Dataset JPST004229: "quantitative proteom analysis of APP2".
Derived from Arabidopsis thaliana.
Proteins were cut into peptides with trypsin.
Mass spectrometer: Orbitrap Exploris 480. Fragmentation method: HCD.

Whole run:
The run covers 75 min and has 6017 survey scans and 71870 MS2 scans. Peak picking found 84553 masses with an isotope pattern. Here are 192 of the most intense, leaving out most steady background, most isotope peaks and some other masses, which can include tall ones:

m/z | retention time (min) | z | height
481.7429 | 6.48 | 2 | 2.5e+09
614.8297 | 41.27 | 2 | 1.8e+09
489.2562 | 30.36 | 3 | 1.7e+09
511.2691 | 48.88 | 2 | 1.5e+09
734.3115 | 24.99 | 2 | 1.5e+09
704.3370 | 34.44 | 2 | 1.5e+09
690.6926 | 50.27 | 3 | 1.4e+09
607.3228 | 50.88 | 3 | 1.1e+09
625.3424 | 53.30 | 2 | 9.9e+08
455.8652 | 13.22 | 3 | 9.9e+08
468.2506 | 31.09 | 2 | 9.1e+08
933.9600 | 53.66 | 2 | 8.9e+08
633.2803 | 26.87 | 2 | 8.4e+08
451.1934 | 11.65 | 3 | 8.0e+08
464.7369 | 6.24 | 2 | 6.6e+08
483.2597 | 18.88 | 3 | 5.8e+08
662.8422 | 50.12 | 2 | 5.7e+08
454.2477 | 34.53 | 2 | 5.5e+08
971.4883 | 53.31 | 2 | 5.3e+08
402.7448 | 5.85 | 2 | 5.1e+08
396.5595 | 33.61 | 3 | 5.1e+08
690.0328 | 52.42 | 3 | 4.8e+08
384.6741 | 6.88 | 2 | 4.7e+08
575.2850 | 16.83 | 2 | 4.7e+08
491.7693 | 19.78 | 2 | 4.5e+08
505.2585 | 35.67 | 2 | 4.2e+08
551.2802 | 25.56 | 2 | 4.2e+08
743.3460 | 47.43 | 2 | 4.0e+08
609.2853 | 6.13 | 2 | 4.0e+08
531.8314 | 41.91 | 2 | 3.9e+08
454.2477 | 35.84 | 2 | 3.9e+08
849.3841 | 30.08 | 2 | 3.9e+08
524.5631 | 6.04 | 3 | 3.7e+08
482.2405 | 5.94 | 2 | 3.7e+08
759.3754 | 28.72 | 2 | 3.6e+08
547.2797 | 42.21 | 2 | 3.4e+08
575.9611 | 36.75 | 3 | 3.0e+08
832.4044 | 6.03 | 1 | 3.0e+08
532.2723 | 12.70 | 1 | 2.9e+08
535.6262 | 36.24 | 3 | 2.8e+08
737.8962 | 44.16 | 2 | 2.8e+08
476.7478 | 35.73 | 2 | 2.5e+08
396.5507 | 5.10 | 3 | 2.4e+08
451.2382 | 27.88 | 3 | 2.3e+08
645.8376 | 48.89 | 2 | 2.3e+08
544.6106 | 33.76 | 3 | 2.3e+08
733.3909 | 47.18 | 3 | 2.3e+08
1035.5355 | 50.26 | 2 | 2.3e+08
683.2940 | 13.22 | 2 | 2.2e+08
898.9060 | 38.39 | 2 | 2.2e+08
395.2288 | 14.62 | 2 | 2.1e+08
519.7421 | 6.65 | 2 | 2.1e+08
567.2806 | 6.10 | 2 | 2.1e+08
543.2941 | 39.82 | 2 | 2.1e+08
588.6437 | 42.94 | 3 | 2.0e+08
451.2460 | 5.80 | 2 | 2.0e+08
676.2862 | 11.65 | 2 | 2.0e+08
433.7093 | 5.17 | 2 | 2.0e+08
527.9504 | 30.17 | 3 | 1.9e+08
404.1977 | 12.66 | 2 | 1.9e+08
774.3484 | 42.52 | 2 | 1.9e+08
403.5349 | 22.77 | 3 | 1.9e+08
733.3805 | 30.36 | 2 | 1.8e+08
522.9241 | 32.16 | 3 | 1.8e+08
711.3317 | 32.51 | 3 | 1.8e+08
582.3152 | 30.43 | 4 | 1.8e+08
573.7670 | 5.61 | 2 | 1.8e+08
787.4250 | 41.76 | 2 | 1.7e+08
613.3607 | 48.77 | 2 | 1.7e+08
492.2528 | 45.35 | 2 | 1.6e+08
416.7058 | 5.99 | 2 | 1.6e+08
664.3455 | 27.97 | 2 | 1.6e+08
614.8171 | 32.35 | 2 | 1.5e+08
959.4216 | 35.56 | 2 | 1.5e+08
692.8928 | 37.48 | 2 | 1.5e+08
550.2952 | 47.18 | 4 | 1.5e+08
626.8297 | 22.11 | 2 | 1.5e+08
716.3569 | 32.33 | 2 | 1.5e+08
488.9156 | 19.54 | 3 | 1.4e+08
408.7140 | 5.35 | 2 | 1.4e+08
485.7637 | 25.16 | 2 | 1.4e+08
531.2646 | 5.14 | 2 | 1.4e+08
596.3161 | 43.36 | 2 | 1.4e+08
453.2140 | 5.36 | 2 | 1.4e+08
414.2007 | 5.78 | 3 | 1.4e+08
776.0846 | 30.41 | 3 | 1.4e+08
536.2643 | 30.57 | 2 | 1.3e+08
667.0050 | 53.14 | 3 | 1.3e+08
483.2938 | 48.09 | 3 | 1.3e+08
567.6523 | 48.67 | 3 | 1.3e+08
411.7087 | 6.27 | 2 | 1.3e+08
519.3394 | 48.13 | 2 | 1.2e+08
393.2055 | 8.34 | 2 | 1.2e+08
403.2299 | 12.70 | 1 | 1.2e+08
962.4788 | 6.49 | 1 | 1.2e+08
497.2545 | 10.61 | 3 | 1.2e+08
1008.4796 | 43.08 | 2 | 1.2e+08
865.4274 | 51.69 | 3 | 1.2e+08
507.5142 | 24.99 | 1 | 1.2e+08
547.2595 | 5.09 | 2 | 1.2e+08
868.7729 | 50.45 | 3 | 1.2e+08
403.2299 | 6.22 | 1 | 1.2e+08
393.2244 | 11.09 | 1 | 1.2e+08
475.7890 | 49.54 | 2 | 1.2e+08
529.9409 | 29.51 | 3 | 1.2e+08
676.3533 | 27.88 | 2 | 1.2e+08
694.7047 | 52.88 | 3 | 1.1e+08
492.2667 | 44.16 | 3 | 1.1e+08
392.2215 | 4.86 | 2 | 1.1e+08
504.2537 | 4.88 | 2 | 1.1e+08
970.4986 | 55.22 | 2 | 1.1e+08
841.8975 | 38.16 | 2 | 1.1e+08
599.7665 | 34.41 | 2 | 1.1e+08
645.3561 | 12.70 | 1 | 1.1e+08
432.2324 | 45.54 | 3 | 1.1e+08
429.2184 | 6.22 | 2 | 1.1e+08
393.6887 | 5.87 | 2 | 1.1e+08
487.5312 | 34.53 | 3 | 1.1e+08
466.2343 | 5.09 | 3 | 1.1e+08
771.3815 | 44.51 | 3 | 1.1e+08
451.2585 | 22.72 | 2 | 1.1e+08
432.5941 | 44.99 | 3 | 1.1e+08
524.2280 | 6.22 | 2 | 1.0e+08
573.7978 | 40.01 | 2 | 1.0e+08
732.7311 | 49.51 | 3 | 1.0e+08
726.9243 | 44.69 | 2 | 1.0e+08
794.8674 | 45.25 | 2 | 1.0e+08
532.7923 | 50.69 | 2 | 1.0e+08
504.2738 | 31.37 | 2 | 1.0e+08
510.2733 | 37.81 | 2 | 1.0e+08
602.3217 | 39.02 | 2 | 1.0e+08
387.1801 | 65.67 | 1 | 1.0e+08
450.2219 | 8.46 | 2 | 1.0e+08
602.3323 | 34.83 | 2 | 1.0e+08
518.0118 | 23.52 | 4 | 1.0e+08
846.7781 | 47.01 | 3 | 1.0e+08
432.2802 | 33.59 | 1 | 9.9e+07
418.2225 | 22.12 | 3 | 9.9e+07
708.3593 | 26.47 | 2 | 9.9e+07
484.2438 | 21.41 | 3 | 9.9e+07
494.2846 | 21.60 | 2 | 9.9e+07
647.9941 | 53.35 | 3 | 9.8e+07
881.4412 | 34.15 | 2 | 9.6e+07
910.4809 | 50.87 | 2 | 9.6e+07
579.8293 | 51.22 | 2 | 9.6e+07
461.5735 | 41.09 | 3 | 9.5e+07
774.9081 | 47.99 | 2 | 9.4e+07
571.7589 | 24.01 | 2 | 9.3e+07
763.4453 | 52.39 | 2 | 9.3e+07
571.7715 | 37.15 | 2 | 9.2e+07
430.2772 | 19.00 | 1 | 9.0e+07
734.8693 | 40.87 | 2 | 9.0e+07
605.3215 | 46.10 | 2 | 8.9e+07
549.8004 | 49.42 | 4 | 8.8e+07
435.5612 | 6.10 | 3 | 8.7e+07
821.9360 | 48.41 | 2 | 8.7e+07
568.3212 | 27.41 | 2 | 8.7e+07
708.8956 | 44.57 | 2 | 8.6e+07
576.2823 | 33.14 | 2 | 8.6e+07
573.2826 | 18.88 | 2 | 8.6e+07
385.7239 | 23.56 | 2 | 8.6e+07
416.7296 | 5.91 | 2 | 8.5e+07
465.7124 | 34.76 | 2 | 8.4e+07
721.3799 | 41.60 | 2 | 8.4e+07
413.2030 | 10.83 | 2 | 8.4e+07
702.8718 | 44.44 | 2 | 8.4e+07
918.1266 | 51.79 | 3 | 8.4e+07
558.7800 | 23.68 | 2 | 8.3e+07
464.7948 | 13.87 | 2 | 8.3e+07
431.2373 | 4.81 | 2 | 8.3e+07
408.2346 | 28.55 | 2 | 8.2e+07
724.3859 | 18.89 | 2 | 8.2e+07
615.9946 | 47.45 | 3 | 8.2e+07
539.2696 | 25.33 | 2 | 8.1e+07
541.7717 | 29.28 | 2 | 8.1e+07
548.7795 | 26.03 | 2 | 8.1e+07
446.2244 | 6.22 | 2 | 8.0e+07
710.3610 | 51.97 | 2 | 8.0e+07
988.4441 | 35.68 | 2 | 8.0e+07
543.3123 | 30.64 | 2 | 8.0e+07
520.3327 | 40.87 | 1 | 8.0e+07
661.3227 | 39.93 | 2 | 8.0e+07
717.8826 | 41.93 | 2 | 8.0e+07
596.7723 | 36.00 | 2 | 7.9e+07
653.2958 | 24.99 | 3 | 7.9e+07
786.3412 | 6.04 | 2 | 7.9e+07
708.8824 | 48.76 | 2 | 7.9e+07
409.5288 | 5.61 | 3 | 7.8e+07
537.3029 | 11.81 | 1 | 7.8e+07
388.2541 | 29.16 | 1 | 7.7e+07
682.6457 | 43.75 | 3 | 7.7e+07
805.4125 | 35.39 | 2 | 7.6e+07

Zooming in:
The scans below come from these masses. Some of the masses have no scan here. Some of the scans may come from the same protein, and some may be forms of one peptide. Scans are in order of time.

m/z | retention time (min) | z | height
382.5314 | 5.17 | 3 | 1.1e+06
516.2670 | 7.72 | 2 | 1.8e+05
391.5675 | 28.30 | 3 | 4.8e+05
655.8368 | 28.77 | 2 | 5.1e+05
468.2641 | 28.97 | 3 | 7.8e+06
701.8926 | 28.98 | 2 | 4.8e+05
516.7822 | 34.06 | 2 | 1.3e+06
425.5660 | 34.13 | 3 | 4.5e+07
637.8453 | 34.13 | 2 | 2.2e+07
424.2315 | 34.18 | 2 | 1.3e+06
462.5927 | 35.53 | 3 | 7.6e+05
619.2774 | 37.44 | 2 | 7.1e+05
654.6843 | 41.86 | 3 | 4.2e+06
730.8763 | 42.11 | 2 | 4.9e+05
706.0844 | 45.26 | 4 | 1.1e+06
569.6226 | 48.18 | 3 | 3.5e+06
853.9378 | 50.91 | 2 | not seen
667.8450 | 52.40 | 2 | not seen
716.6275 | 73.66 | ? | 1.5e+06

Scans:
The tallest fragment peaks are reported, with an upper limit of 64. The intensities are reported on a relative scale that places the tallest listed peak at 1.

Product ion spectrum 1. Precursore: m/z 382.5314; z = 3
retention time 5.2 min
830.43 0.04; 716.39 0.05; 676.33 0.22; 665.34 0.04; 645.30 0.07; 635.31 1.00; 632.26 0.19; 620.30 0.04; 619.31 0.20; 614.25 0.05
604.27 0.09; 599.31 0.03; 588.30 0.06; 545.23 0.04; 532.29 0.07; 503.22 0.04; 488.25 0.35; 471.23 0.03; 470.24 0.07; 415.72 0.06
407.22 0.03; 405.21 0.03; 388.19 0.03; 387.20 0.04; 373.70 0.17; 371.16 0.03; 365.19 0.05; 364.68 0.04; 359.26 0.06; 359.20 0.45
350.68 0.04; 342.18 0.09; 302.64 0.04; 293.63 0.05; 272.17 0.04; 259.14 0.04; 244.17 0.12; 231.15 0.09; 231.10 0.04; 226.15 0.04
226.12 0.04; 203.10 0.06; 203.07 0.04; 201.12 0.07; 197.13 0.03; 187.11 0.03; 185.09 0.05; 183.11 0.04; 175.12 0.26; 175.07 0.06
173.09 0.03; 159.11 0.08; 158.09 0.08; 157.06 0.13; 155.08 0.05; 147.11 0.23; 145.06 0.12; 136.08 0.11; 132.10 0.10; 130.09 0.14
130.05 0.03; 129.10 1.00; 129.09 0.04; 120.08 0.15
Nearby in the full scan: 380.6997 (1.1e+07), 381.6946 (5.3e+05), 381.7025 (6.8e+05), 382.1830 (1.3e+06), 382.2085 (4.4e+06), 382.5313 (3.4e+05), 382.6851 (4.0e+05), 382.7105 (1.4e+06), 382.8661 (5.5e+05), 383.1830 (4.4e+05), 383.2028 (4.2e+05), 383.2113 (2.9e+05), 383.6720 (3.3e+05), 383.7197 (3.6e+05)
Marked peaks: y1-H2O at 129.10 | y1-NH3 at 130.09 | y1 at 147.11 | a2 at 175.07 | b2 at 203.07 | y2-H2O at 226.15 | y2 at 244.17 | y7^2+ at 415.72 | y5 at 588.30 | y6 at 716.39 | y7 at 830.43
Interpretation: SDINKNETPK
Match confidence: 90%

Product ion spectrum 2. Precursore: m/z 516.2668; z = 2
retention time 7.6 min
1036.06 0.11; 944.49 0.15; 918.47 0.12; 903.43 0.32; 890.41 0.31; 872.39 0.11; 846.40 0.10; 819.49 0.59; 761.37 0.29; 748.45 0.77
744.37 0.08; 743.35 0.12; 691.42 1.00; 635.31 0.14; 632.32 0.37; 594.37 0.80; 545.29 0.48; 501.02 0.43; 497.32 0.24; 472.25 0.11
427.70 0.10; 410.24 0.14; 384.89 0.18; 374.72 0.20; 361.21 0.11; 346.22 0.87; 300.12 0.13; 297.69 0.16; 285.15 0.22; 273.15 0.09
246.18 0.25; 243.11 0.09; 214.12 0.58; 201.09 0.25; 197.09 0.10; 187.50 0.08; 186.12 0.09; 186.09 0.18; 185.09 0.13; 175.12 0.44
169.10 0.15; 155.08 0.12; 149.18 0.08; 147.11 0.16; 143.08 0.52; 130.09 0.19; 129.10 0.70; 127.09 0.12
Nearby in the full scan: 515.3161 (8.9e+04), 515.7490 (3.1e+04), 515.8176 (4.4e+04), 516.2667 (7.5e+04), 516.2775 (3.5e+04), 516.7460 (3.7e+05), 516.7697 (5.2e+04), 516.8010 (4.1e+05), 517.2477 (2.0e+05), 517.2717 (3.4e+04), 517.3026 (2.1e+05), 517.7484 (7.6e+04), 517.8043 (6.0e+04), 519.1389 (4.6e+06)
Marked peaks: b2-NH3 at 169.10 | y1 at 175.12 | b2 at 186.12 | y4 at 472.25 | y5 at 635.31 | y7 at 846.40 | y8 at 903.43
Interpretation: KGPNYAPER
Match confidence: 90%
Apparently also in the isolation window: AAEESPSDVK (2+), giving b2 at 143.08 | y1 at 147.11 | y2 at 246.18 | y3 at 361.21 | y5 at 545.29 | y6 at 632.32 | y7 at 761.37 | y8 at 890.41

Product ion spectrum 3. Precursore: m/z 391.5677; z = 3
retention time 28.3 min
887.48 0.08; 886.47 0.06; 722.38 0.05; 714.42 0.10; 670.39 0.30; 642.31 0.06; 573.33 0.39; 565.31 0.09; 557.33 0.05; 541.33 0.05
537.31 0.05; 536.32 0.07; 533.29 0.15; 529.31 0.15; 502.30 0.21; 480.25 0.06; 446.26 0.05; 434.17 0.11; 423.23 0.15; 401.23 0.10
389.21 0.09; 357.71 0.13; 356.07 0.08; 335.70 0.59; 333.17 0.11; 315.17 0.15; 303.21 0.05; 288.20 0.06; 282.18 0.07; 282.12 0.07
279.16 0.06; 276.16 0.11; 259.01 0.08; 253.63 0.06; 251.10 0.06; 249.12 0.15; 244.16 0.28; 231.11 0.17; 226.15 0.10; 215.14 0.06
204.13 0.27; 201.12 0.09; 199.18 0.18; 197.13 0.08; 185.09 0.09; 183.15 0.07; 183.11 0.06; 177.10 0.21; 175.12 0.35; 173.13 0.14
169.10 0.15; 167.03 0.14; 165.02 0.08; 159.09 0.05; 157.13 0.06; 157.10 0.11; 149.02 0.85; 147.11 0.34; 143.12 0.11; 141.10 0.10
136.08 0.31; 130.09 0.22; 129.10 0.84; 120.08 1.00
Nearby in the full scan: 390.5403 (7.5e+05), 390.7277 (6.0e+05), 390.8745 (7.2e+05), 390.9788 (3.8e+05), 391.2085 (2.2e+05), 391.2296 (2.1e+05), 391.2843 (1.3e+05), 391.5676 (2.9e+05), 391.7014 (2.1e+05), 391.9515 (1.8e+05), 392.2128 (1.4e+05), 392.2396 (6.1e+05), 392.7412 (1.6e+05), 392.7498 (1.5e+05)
Marked peaks: y1-H2O at 129.10 | y1-NH3 at 130.09 | y1 at 147.11 | y2 at 204.13 | y3-H2O at 315.17 | y3 at 333.17 | y4 at 446.26 | y5 at 533.29 | y10^2+ at 537.31 | b5 at 541.33
Interpretation: VKELAVSIEGK
Match confidence: 90%
Apparently also in the isolation window: IPAIVDR (2+), giving y1 at 175.12 | b3 at 282.18 | y3 at 389.21 | y4 at 502.30 | y5 at 573.33 | y6 at 670.39

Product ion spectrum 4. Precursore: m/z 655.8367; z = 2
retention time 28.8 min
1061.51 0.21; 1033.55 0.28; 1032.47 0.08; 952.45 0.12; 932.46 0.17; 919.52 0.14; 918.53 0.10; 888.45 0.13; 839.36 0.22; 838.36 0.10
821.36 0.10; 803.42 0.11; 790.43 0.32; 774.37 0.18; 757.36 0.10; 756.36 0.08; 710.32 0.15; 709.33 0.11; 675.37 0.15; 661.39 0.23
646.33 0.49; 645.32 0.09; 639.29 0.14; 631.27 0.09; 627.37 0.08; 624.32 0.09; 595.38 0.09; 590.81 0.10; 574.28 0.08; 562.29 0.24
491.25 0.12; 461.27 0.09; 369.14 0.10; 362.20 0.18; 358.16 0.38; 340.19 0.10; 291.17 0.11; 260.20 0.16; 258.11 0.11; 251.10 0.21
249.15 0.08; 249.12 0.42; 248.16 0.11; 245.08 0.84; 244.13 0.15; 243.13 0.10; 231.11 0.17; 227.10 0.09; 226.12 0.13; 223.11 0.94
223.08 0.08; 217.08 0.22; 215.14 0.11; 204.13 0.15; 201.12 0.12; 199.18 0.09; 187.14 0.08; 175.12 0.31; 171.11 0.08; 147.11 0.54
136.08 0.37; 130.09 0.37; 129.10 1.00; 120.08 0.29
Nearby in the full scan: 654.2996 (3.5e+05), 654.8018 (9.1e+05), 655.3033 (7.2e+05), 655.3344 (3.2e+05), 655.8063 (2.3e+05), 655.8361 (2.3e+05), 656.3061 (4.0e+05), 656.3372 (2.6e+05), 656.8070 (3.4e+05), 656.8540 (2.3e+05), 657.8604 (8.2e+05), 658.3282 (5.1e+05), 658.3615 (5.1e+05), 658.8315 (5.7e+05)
Marked peaks: immonium F at 120.08 | y1-H2O at 129.10 | y1-NH3 at 130.09 | y1 at 147.11 | a2 at 249.12 | y2 at 260.20 | y4 at 461.27 | y10^2+ at 590.81 | b5-H2O at 631.27 | parent-H2O^2+ at 646.33 | y6 at 661.39 | y7 at 790.43 | y8 at 918.53 | b9-H2O at 1032.47 | y9 at 1033.55
Interpretation: EFDKESINSLK selected as M+1
Match confidence: 99%

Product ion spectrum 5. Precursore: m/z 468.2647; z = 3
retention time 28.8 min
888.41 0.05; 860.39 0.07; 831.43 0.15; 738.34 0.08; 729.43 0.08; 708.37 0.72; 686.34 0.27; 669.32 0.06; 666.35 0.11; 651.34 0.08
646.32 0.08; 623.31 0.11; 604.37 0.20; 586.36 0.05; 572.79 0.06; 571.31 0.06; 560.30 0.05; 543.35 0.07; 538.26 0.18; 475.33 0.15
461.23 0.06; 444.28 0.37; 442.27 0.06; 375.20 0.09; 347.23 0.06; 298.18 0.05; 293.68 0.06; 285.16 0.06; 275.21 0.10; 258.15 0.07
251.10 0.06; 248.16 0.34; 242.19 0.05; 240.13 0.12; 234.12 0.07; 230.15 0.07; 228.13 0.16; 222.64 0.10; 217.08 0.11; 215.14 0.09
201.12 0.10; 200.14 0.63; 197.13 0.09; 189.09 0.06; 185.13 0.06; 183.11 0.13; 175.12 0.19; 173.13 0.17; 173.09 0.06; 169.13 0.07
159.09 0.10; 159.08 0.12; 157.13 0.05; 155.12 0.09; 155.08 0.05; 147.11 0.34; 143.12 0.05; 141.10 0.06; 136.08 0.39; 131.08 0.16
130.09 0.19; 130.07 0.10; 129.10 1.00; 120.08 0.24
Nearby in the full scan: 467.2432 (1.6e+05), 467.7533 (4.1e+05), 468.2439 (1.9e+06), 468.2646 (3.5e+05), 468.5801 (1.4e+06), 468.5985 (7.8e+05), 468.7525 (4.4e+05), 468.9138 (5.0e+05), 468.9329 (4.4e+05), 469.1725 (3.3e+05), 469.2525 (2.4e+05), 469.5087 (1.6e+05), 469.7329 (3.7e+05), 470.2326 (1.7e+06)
Marked peaks: y1-H2O at 129.10 | y1-NH3 at 130.09 | y1 at 147.11 | a2 at 230.15 | b2-H2O at 240.13 | b2 at 258.15 | y2 at 275.21 | y5-H2O^2+ at 293.68 | b4 at 442.27 | y4 at 475.33 | b5 at 571.31 | y5-H2O at 586.36 | y5 at 604.37 | b6-NH3 at 669.32 | b6 at 686.34
Interpretation: KELAEDIESLKK
Match confidence: 99%
Apparently also in the isolation window: ASEEEKWVPVTK (3+), giving b2 at 159.08 | y2 at 248.16 | y3 at 347.23 | y4 at 444.28 | y5 at 543.35 | y6 at 729.43

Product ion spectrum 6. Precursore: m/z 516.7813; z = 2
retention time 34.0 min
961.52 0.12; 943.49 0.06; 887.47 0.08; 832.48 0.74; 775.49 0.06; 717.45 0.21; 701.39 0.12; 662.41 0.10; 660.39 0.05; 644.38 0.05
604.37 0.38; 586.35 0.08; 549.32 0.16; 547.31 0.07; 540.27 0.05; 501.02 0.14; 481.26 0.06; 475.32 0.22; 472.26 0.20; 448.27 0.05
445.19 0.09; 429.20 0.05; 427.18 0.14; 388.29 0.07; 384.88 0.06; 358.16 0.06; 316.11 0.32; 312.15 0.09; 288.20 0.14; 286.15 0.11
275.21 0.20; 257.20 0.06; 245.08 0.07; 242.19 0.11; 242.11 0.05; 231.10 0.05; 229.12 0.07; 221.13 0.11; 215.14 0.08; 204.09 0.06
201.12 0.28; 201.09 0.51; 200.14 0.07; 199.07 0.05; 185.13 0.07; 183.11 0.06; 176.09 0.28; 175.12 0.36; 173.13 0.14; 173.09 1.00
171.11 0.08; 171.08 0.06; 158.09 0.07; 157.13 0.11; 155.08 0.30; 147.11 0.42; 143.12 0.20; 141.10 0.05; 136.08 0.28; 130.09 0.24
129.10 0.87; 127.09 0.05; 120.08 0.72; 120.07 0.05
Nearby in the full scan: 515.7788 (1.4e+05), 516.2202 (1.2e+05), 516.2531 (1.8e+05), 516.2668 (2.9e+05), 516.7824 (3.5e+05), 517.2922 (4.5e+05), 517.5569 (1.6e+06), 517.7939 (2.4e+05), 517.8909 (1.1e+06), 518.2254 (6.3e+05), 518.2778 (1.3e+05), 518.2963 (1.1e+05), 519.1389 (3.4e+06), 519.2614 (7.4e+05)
Compared with scan 5, the neutral mass is about 370.22 Da lighter. Recurring here: scan 5's y1, y2, y4 and y5. Shifted by that mass: that scan's b5 to 201.09 (b2 here), b6 to 316.11 (b3 here).
Marked peaks: y1-H2O at 129.10 | y1-NH3 at 130.09 | y1 at 147.11 | a2 at 173.09 | int(SL-CO) at 173.13 | int(SL-H2O) at 183.11 | b2 at 201.09 | int(SL) at 201.12 | int(DI) at 229.12 | int(LK) at 242.19 | int(ED) at 245.08 | y2-H2O at 257.20 | y2 at 275.21 | b3 at 316.11 | int(EDI) at 358.16 | y3 at 388.29 | b4 at 429.20 | y8-H2O^2+ at 472.26 | y4 at 475.32 | y8^2+ at 481.26 | y5-H2O at 586.35 | y5 at 604.37 | y6 at 717.45 | y7 at 832.48 | y8 at 961.52
Interpretation: AEDIESLKK
Match confidence: 99%

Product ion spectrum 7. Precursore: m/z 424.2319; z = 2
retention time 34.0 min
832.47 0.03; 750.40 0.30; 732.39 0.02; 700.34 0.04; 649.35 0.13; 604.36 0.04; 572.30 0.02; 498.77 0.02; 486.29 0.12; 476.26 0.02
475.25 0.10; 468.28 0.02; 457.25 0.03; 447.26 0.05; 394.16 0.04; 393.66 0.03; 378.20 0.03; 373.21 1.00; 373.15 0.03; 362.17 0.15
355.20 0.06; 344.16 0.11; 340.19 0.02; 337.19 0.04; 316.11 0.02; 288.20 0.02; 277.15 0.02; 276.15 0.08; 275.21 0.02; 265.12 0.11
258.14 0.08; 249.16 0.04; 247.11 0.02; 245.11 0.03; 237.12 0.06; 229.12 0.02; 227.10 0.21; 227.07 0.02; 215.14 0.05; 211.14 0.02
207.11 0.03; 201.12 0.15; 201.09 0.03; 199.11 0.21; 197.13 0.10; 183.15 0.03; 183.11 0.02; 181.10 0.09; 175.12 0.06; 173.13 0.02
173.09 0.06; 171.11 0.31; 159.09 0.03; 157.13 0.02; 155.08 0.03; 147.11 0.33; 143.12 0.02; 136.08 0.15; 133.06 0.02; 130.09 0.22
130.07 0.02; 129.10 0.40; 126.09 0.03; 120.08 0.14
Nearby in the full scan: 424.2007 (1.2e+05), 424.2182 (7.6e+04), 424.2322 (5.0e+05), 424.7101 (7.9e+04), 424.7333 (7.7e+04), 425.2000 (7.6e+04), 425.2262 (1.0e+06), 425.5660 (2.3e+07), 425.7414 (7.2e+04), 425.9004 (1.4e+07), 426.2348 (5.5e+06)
Marked peaks: y1-H2O at 129.10 | y1-NH3 at 130.09 | immonium Y at 136.08 | y1 at 147.11 | a2 at 171.11 | b2-H2O at 181.10 | int(LP-CO) at 183.15 | b2 at 199.11 | int(LP) at 211.14 | int(PE) at 227.10 | int(TY-CO) at 237.12 | int(TY-H2O) at 247.11 | int(YL-CO) at 249.16 | y2-H2O at 258.14 | int(TY) at 265.12 | y2 at 276.15 | int(YL) at 277.15 | int(LPE) at 340.19 | b3-H2O at 344.16 | y3-H2O at 355.20 | b3 at 362.17 | y3 at 373.21 | int(TYL) at 378.20 | a4 at 447.26 | y4-H2O at 468.28 | b4 at 475.25 | y4 at 486.29 | b5 at 572.30 | y5 at 649.35 | y6-H2O at 732.39 | y6 at 750.40
Interpretation: PTYLPEK
Match confidence: 99%

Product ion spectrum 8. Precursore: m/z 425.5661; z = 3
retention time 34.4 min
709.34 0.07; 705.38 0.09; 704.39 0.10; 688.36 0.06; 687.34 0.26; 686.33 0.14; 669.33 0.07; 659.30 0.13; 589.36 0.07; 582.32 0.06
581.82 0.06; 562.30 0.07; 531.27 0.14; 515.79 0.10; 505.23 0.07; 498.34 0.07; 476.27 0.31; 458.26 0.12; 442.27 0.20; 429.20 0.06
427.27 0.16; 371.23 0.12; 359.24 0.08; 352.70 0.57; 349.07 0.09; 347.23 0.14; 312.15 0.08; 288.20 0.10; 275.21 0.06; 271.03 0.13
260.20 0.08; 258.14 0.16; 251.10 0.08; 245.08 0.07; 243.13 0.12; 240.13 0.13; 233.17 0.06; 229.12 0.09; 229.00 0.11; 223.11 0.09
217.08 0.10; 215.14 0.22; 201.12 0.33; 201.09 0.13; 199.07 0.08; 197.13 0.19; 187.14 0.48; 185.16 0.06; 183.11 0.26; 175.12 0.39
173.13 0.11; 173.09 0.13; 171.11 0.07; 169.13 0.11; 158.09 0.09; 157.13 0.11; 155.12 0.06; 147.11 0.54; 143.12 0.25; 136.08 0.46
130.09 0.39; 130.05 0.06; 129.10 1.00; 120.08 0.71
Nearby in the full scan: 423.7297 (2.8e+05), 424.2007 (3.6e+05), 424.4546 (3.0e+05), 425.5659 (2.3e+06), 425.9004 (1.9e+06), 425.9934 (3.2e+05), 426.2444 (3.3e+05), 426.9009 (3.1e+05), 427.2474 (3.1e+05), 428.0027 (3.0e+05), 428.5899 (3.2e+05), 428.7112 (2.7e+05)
Against scan 5, the neutral mass is about 128.10 Da lighter. The peaks in common include scan 5's b2, b4, b6 and y1. Shifted by that mass: scan 5's y4 to 347.23 (y3 here), y5 to 476.27 (y4 here).
Marked peaks: y1-H2O at 129.10 | y1-NH3 at 130.09 | y1 at 147.11 | b2-H2O at 240.13 | b2 at 258.14 | y2 at 260.20 | y3 at 347.23 | y6^2+ at 352.70 | b3 at 371.23 | b4 at 442.27 | y4-H2O at 458.26 | y4 at 476.27 | y5 at 589.36 | b6 at 686.33
Interpretation: KELAEDIESLK
Match confidence: 99%

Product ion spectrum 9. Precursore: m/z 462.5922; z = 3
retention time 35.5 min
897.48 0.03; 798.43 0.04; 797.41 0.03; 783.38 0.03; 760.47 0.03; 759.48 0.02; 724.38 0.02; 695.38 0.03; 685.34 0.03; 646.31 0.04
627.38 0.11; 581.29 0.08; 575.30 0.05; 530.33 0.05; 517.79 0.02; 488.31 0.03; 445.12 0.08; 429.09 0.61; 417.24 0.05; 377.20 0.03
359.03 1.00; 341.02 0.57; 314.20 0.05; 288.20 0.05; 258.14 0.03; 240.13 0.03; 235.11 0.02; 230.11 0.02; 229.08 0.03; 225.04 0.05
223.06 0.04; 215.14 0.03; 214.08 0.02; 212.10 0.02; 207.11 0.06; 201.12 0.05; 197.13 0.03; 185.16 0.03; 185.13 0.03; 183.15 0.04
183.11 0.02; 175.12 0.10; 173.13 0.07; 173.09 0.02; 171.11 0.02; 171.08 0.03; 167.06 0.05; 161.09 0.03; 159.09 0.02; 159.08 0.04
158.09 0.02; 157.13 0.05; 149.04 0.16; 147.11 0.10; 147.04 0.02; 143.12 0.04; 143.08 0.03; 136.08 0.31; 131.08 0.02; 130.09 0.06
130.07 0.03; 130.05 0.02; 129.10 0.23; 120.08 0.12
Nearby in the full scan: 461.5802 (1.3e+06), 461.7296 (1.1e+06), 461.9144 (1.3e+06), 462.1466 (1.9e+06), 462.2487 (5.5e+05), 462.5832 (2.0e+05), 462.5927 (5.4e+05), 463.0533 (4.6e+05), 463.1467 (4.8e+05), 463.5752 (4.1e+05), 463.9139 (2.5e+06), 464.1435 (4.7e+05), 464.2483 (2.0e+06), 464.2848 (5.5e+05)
Marked peaks: y1-NH3 at 158.09 | a2 at 161.09 | b2-H2O at 171.08 | y1 at 175.12 | y2 at 288.20 | y5^2+ at 314.20 | y3 at 417.24 | y4 at 530.33 | y5 at 627.38 | b6 at 646.31
Interpretation: STAEKEIPIELR
Match confidence: 90%

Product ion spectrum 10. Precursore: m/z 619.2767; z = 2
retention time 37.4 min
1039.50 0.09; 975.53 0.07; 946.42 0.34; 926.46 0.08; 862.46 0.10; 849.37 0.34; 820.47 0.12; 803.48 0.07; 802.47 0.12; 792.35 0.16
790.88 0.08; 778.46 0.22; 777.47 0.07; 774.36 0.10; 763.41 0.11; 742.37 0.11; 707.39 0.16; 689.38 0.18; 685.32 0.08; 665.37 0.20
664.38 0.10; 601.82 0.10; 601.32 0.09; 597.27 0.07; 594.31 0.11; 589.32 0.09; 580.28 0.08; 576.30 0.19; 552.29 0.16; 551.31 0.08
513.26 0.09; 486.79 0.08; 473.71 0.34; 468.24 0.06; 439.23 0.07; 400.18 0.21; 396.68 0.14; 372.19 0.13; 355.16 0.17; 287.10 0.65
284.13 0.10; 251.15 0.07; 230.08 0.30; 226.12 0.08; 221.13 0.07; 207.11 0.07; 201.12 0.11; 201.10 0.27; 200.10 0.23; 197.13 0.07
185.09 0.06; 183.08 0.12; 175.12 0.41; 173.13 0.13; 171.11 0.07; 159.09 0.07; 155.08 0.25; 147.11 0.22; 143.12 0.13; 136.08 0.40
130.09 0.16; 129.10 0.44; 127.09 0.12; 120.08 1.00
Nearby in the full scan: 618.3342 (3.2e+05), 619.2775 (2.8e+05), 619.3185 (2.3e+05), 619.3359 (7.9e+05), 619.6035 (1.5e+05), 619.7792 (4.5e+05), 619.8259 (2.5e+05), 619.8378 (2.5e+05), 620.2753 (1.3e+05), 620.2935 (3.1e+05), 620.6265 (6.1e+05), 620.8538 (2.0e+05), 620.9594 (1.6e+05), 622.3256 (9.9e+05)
Marked peaks: immonium F at 120.08 | y1 at 175.12 | y6^2+ at 396.68 | y8^2+ at 473.71 | y6 at 792.35 | y7 at 849.37 | y8 at 946.42
Interpretation: SGFPGPDEEFR
Match confidence: 99%

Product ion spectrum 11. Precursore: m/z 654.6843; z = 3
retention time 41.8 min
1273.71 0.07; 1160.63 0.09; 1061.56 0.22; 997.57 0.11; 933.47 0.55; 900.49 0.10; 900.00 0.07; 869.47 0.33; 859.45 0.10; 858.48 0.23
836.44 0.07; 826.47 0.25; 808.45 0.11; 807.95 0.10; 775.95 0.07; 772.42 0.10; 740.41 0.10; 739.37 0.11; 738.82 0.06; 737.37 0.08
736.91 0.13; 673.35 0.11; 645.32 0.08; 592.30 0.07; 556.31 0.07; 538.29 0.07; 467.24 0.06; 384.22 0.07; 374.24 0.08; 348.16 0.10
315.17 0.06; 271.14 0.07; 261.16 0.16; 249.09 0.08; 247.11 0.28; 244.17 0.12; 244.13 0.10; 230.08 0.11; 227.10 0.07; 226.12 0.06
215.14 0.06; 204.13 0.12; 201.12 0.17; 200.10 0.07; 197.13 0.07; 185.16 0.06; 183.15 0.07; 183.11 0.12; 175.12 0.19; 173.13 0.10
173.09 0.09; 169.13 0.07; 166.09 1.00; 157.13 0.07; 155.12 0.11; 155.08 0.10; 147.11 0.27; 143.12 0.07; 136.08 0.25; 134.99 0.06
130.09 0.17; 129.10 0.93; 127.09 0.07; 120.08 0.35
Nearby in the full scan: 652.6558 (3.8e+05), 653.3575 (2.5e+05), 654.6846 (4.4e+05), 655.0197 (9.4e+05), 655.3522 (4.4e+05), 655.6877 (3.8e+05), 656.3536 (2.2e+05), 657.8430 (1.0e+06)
Marked peaks: y1-H2O at 129.10 | y1-NH3 at 130.09 | y1 at 147.11 | b2-CH4SO at 183.11 | y2 at 204.13 | y3-NH3 at 244.13 | b2 at 247.11 | y3 at 261.16 | int(AAQ) at 271.14 | int(TAAA) at 315.17 | b3 at 348.16 | y4 at 374.24 | int(AAQL) at 384.22 | y9^2+ at 467.24 | y7-CH4SO at 673.35 | y14^2+ at 736.91 | y8-CH4SO at 772.42 | y16-CH4SO^2+ at 775.95 | y16^2+ at 807.95 | y16^2+ 13C at 808.45 | y17-CH4SO^2+ at 826.47 | y17^2+ at 858.48 | y9-CH4SO at 869.47 | y9 at 933.47 | y10-CH4SO at 997.57 | y10 at 1061.56 | y11 at 1160.63 | y12 at 1273.71
Interpretation: VM[+15.9949]TAAAQLVKPVSM[+15.9949]ELGGK
Match confidence: 99%

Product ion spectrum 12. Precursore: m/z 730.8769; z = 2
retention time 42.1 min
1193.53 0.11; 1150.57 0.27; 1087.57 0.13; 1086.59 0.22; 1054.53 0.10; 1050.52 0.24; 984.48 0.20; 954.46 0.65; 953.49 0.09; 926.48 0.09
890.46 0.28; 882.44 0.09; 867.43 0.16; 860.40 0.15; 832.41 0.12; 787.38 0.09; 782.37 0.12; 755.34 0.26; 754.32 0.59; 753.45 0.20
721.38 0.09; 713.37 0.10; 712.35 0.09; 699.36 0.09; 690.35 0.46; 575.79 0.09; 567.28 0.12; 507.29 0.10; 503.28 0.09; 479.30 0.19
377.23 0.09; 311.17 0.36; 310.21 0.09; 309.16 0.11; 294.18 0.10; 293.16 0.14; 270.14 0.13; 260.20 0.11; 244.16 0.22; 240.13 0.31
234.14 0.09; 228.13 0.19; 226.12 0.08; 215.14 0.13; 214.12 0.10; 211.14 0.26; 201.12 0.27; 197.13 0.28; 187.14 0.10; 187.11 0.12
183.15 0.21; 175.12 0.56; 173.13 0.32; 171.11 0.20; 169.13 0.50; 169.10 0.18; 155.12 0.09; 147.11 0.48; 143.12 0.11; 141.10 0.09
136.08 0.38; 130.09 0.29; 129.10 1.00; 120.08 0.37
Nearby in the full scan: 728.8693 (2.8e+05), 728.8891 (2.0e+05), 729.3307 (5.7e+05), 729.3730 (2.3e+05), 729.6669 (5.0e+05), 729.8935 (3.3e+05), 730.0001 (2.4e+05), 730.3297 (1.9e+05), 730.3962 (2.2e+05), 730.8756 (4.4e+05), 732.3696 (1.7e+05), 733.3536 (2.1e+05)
Marked peaks: immonium F at 120.08 | y1-H2O at 129.10 | y1-NH3 at 130.09 | y1 at 147.11 | b2 at 240.13 | b3-H2O at 293.16 | y2 at 294.18 | b3 at 311.17 | a5 at 479.30 | b5 at 507.29 | y10-NH3^2+ at 567.28 | y10^2+ at 575.79 | y6-CH4SO at 690.35 | y7 at 867.43 | y8-CH4SO at 890.46 | y8 at 954.46 | y10 at 1150.57
Interpretation: [-17.0265]-QKAPVSLPM[+15.9949]ESFK
Match confidence: 99%

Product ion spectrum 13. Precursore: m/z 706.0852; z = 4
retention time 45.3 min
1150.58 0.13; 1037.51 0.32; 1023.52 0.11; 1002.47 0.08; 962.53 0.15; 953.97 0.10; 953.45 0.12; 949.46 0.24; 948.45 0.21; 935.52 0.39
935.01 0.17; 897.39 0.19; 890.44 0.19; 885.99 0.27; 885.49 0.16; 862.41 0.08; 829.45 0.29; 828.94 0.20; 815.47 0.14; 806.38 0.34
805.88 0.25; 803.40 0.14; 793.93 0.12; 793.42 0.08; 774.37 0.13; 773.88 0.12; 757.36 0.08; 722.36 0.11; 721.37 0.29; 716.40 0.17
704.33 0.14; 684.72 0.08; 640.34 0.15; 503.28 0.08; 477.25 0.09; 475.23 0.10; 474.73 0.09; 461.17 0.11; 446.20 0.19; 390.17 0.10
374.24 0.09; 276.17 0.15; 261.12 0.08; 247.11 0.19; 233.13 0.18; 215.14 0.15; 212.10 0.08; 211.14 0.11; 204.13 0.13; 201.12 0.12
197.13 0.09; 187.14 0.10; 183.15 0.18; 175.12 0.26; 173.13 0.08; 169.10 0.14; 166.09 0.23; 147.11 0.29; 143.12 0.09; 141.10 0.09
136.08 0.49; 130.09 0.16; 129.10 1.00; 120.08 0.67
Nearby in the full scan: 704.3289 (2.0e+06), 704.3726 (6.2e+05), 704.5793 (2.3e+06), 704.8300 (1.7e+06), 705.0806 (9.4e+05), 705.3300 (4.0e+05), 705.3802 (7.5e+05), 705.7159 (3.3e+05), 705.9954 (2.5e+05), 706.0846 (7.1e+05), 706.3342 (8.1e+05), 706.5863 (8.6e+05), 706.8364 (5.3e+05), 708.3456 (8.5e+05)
Marked peaks: immonium F at 120.08 | y1-H2O at 129.10 | y1-NH3 at 130.09 | immonium Y at 136.08 | y1 at 147.11 | y2 at 204.13 | b2 at 276.17 | y4 at 374.24 | int(M[+15.9949]EI) at 390.17 | int(PAYN) at 446.20 | int(EPSM[+15.9949]) at 461.17 | y5 at 503.28 | y6 at 640.34 | b6-NH3 at 704.33 | b6 at 721.37 | y13^2+ at 757.36 | y14-CH4SO^2+ at 773.88 | y7 at 803.40 | y14^2+ at 805.88 | y14^2+ 13C at 806.38 | y8 at 890.44 | y17^2+ at 1002.47 | y9 at 1037.51 | y10 at 1150.58
Interpretation: FKPAYNPYTEPSM[+15.9949]EIFSYHEGLGK
Match confidence: 99%

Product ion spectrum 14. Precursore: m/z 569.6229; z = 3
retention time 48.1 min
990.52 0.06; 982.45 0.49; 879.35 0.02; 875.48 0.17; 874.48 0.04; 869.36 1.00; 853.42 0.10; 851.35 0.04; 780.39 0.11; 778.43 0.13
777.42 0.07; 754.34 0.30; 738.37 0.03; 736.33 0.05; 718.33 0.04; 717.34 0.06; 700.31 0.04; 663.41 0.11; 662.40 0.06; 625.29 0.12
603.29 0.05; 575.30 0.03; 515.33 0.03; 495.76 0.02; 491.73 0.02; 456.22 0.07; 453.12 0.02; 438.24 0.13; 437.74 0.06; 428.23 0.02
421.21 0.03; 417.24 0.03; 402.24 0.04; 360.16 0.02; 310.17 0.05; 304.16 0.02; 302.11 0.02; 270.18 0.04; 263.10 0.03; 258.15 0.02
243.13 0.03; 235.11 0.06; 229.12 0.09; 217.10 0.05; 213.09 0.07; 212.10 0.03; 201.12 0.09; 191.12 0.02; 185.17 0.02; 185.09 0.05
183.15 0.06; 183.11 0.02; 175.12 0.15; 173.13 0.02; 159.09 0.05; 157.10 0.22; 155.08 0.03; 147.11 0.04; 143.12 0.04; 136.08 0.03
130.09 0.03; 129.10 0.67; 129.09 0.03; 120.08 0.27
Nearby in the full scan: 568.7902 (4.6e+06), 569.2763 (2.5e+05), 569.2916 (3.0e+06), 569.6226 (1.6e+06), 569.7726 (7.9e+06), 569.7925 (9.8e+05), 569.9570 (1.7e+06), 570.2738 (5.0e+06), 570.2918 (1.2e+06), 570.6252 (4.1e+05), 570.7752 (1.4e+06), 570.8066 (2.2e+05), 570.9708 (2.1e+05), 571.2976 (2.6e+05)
Marked peaks: immonium F at 120.08 | y1-H2O at 129.10 | y1-NH3 at 130.09 | y1 at 147.11 | b2 at 155.08 | b3 at 212.10 | y2-H2O at 258.15 | a5 at 428.23 | b5 at 456.22 | y9^2+ at 495.76 | a6 at 575.30 | b6 at 603.29 | b7-NH3 at 700.31 | b7 at 717.34 | y7 at 780.39 | y9 at 990.52
Interpretation: PGGPFFNPLGFGKDEK
Match confidence: 85%
Next best: something unlisted - 15%

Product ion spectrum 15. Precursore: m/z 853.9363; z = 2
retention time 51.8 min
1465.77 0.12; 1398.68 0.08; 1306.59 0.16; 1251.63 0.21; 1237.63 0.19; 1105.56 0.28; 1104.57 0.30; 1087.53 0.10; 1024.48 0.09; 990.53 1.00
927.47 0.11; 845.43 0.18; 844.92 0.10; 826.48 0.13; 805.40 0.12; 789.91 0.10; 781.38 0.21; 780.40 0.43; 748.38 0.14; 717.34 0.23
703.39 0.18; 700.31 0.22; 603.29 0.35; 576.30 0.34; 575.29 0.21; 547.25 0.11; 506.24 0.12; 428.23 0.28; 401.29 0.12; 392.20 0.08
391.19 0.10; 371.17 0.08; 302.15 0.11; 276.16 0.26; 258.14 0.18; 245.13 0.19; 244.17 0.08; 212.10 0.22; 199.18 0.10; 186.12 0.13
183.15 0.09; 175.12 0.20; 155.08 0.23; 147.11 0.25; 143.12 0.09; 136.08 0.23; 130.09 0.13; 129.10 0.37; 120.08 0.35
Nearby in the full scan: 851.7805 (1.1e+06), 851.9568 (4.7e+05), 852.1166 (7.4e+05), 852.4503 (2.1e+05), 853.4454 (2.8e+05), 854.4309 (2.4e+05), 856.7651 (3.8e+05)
Same neutral mass as scan 14, at another charge, but 4 min later. The peaks in common include scan 14's b2, b3, b6, b7, y1, y7 and y9.
Marked peaks: immonium F at 120.08 | y1-H2O at 129.10 | y1-NH3 at 130.09 | y1 at 147.11 | b2 at 155.08 | int(GK) at 186.12 | b3 at 212.10 | int(PF) at 245.13 | y2-H2O at 258.14 | y2 at 276.16 | y3 at 391.19 | int(PFF) at 392.20 | y5 at 576.30 | b6 at 603.29 | b7-NH3 at 700.31 | b7 at 717.34 | y13^2+ at 748.38 | y7 at 780.40 | y15^2+ at 805.40 | parent-H2O^2+ at 844.92 | b9 at 927.47 | y9 at 990.53 | y10-NH3 at 1087.53 | y10 at 1104.57 | y11 at 1251.63
Interpretation: PGGPFFNPLGFGKDEK
Match confidence: 90%

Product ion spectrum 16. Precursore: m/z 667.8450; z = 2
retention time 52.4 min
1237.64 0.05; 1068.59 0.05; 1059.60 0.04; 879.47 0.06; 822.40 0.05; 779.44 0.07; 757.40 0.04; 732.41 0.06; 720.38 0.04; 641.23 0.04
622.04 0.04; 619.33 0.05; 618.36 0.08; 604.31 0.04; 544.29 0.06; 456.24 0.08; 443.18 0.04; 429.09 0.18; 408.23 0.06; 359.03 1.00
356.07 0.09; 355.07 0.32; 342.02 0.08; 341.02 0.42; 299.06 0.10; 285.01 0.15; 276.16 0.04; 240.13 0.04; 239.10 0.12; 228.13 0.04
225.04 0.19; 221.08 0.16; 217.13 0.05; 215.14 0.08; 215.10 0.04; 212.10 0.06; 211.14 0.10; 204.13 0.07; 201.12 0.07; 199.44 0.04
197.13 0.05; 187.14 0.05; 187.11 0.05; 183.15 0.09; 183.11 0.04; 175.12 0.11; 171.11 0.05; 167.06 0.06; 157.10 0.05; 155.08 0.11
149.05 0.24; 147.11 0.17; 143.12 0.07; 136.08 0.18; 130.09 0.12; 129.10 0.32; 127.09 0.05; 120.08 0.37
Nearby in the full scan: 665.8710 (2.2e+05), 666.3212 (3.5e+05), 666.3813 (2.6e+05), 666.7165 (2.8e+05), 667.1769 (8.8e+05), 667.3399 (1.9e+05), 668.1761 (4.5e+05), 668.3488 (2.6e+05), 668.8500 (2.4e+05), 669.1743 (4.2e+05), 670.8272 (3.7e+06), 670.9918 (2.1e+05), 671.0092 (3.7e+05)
Relative to scan 14, the neutral mass is about 372.17 Da lighter. Recurring here: that scan's b2, b3 and y1. Moved by the same mass: that scan's y7 to 408.23 (y4 here), y9 to 618.36 (y6 here).
Marked peaks: immonium F at 120.08 | a2 at 127.09 | y1-H2O at 129.10 | y1-NH3 at 130.09 | y1 at 147.11 | b2 at 155.08 | y2-NH3 at 187.11 | y2 at 204.13 | b3 at 212.10 | y4 at 408.23 | y6 at 618.36 | y7 at 732.41 | y8 at 879.47 | y12 at 1237.64
Interpretation: PGGPFFNPLGFGK
Match confidence: 99%

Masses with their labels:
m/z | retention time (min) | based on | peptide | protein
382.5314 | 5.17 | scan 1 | SDINKNETPK | At2g41040
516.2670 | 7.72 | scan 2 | KGPNYAPER | At4g39280
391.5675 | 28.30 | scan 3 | VKELAVSIEGK | CCT7
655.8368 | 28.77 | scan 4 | EFDKESINSLK selected as M+1 | At4g39280
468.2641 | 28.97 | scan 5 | KELAEDIESLKK | CURT1A
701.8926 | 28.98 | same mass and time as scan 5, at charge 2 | KELAEDIESLKK | CURT1A
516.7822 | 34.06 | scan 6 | AEDIESLKK | CURT1A
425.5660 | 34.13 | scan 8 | KELAEDIESLK | CURT1A
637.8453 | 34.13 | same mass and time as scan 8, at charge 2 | KELAEDIESLK | CURT1A
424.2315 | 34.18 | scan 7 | PTYLPEK | HEMC
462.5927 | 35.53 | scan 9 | STAEKEIPIELR | 3-hydroxyacyl-[acyl-carrier-protein] dehydratase (Q9LX13)
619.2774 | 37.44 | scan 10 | SGFPGPDEEFR | At2g41040
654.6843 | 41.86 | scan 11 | VM[+15.9949]TAAAQLVKPVSM[+15.9949]ELGGK | ALDH10A8
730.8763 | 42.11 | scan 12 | [-17.0265]-QKAPVSLPM[+15.9949]ESFK | ALDH10A8
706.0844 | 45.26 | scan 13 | FKPAYNPYTEPSM[+15.9949]EIFSYHEGLGK | At4g39280
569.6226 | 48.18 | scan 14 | PGGPFFNPLGFGKDEK | LHCA3
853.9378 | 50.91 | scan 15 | PGGPFFNPLGFGKDEK | LHCA3
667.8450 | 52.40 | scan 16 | PGGPFFNPLGFGK | LHCA3
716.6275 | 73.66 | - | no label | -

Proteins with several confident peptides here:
- Scans 1 and 10: 2 peptides of Uncharacterized methyltransferase At2g41040, chloroplastic (At2g41040, Q0WPT7). These scans cover residues 61-70 and 164-174 of its 352 residues.
- Scans 2, 4 and 13: 3 peptides of Phenylalanine--tRNA ligase alpha subunit, cytoplasmic (At4g39280, Q9T034). These scans cover residues 141-151, 168-176 and 393-416 of its 485 residues.
- Scans 5, 6 and 8: 3 peptides of Protein CURVATURE THYLAKOID 1A, chloroplastic (CURT1A, O04616). These scans cover residues 147-158 of its 164 residues.
- Scans 11 and 12: 2 peptides of Aminoaldehyde dehydrogenase ALDH10A8, chloroplastic (ALDH10A8, Q9S795). These scans cover residues 132-144 and 246-264 of its 501 residues.
- Scans 14, 15 and 16: 2 peptides of Photosystem I chlorophyll a/b-binding protein 3-1, chloroplastic (LHCA3, Q9SY97). These scans cover residues 201-216 of its 273 residues.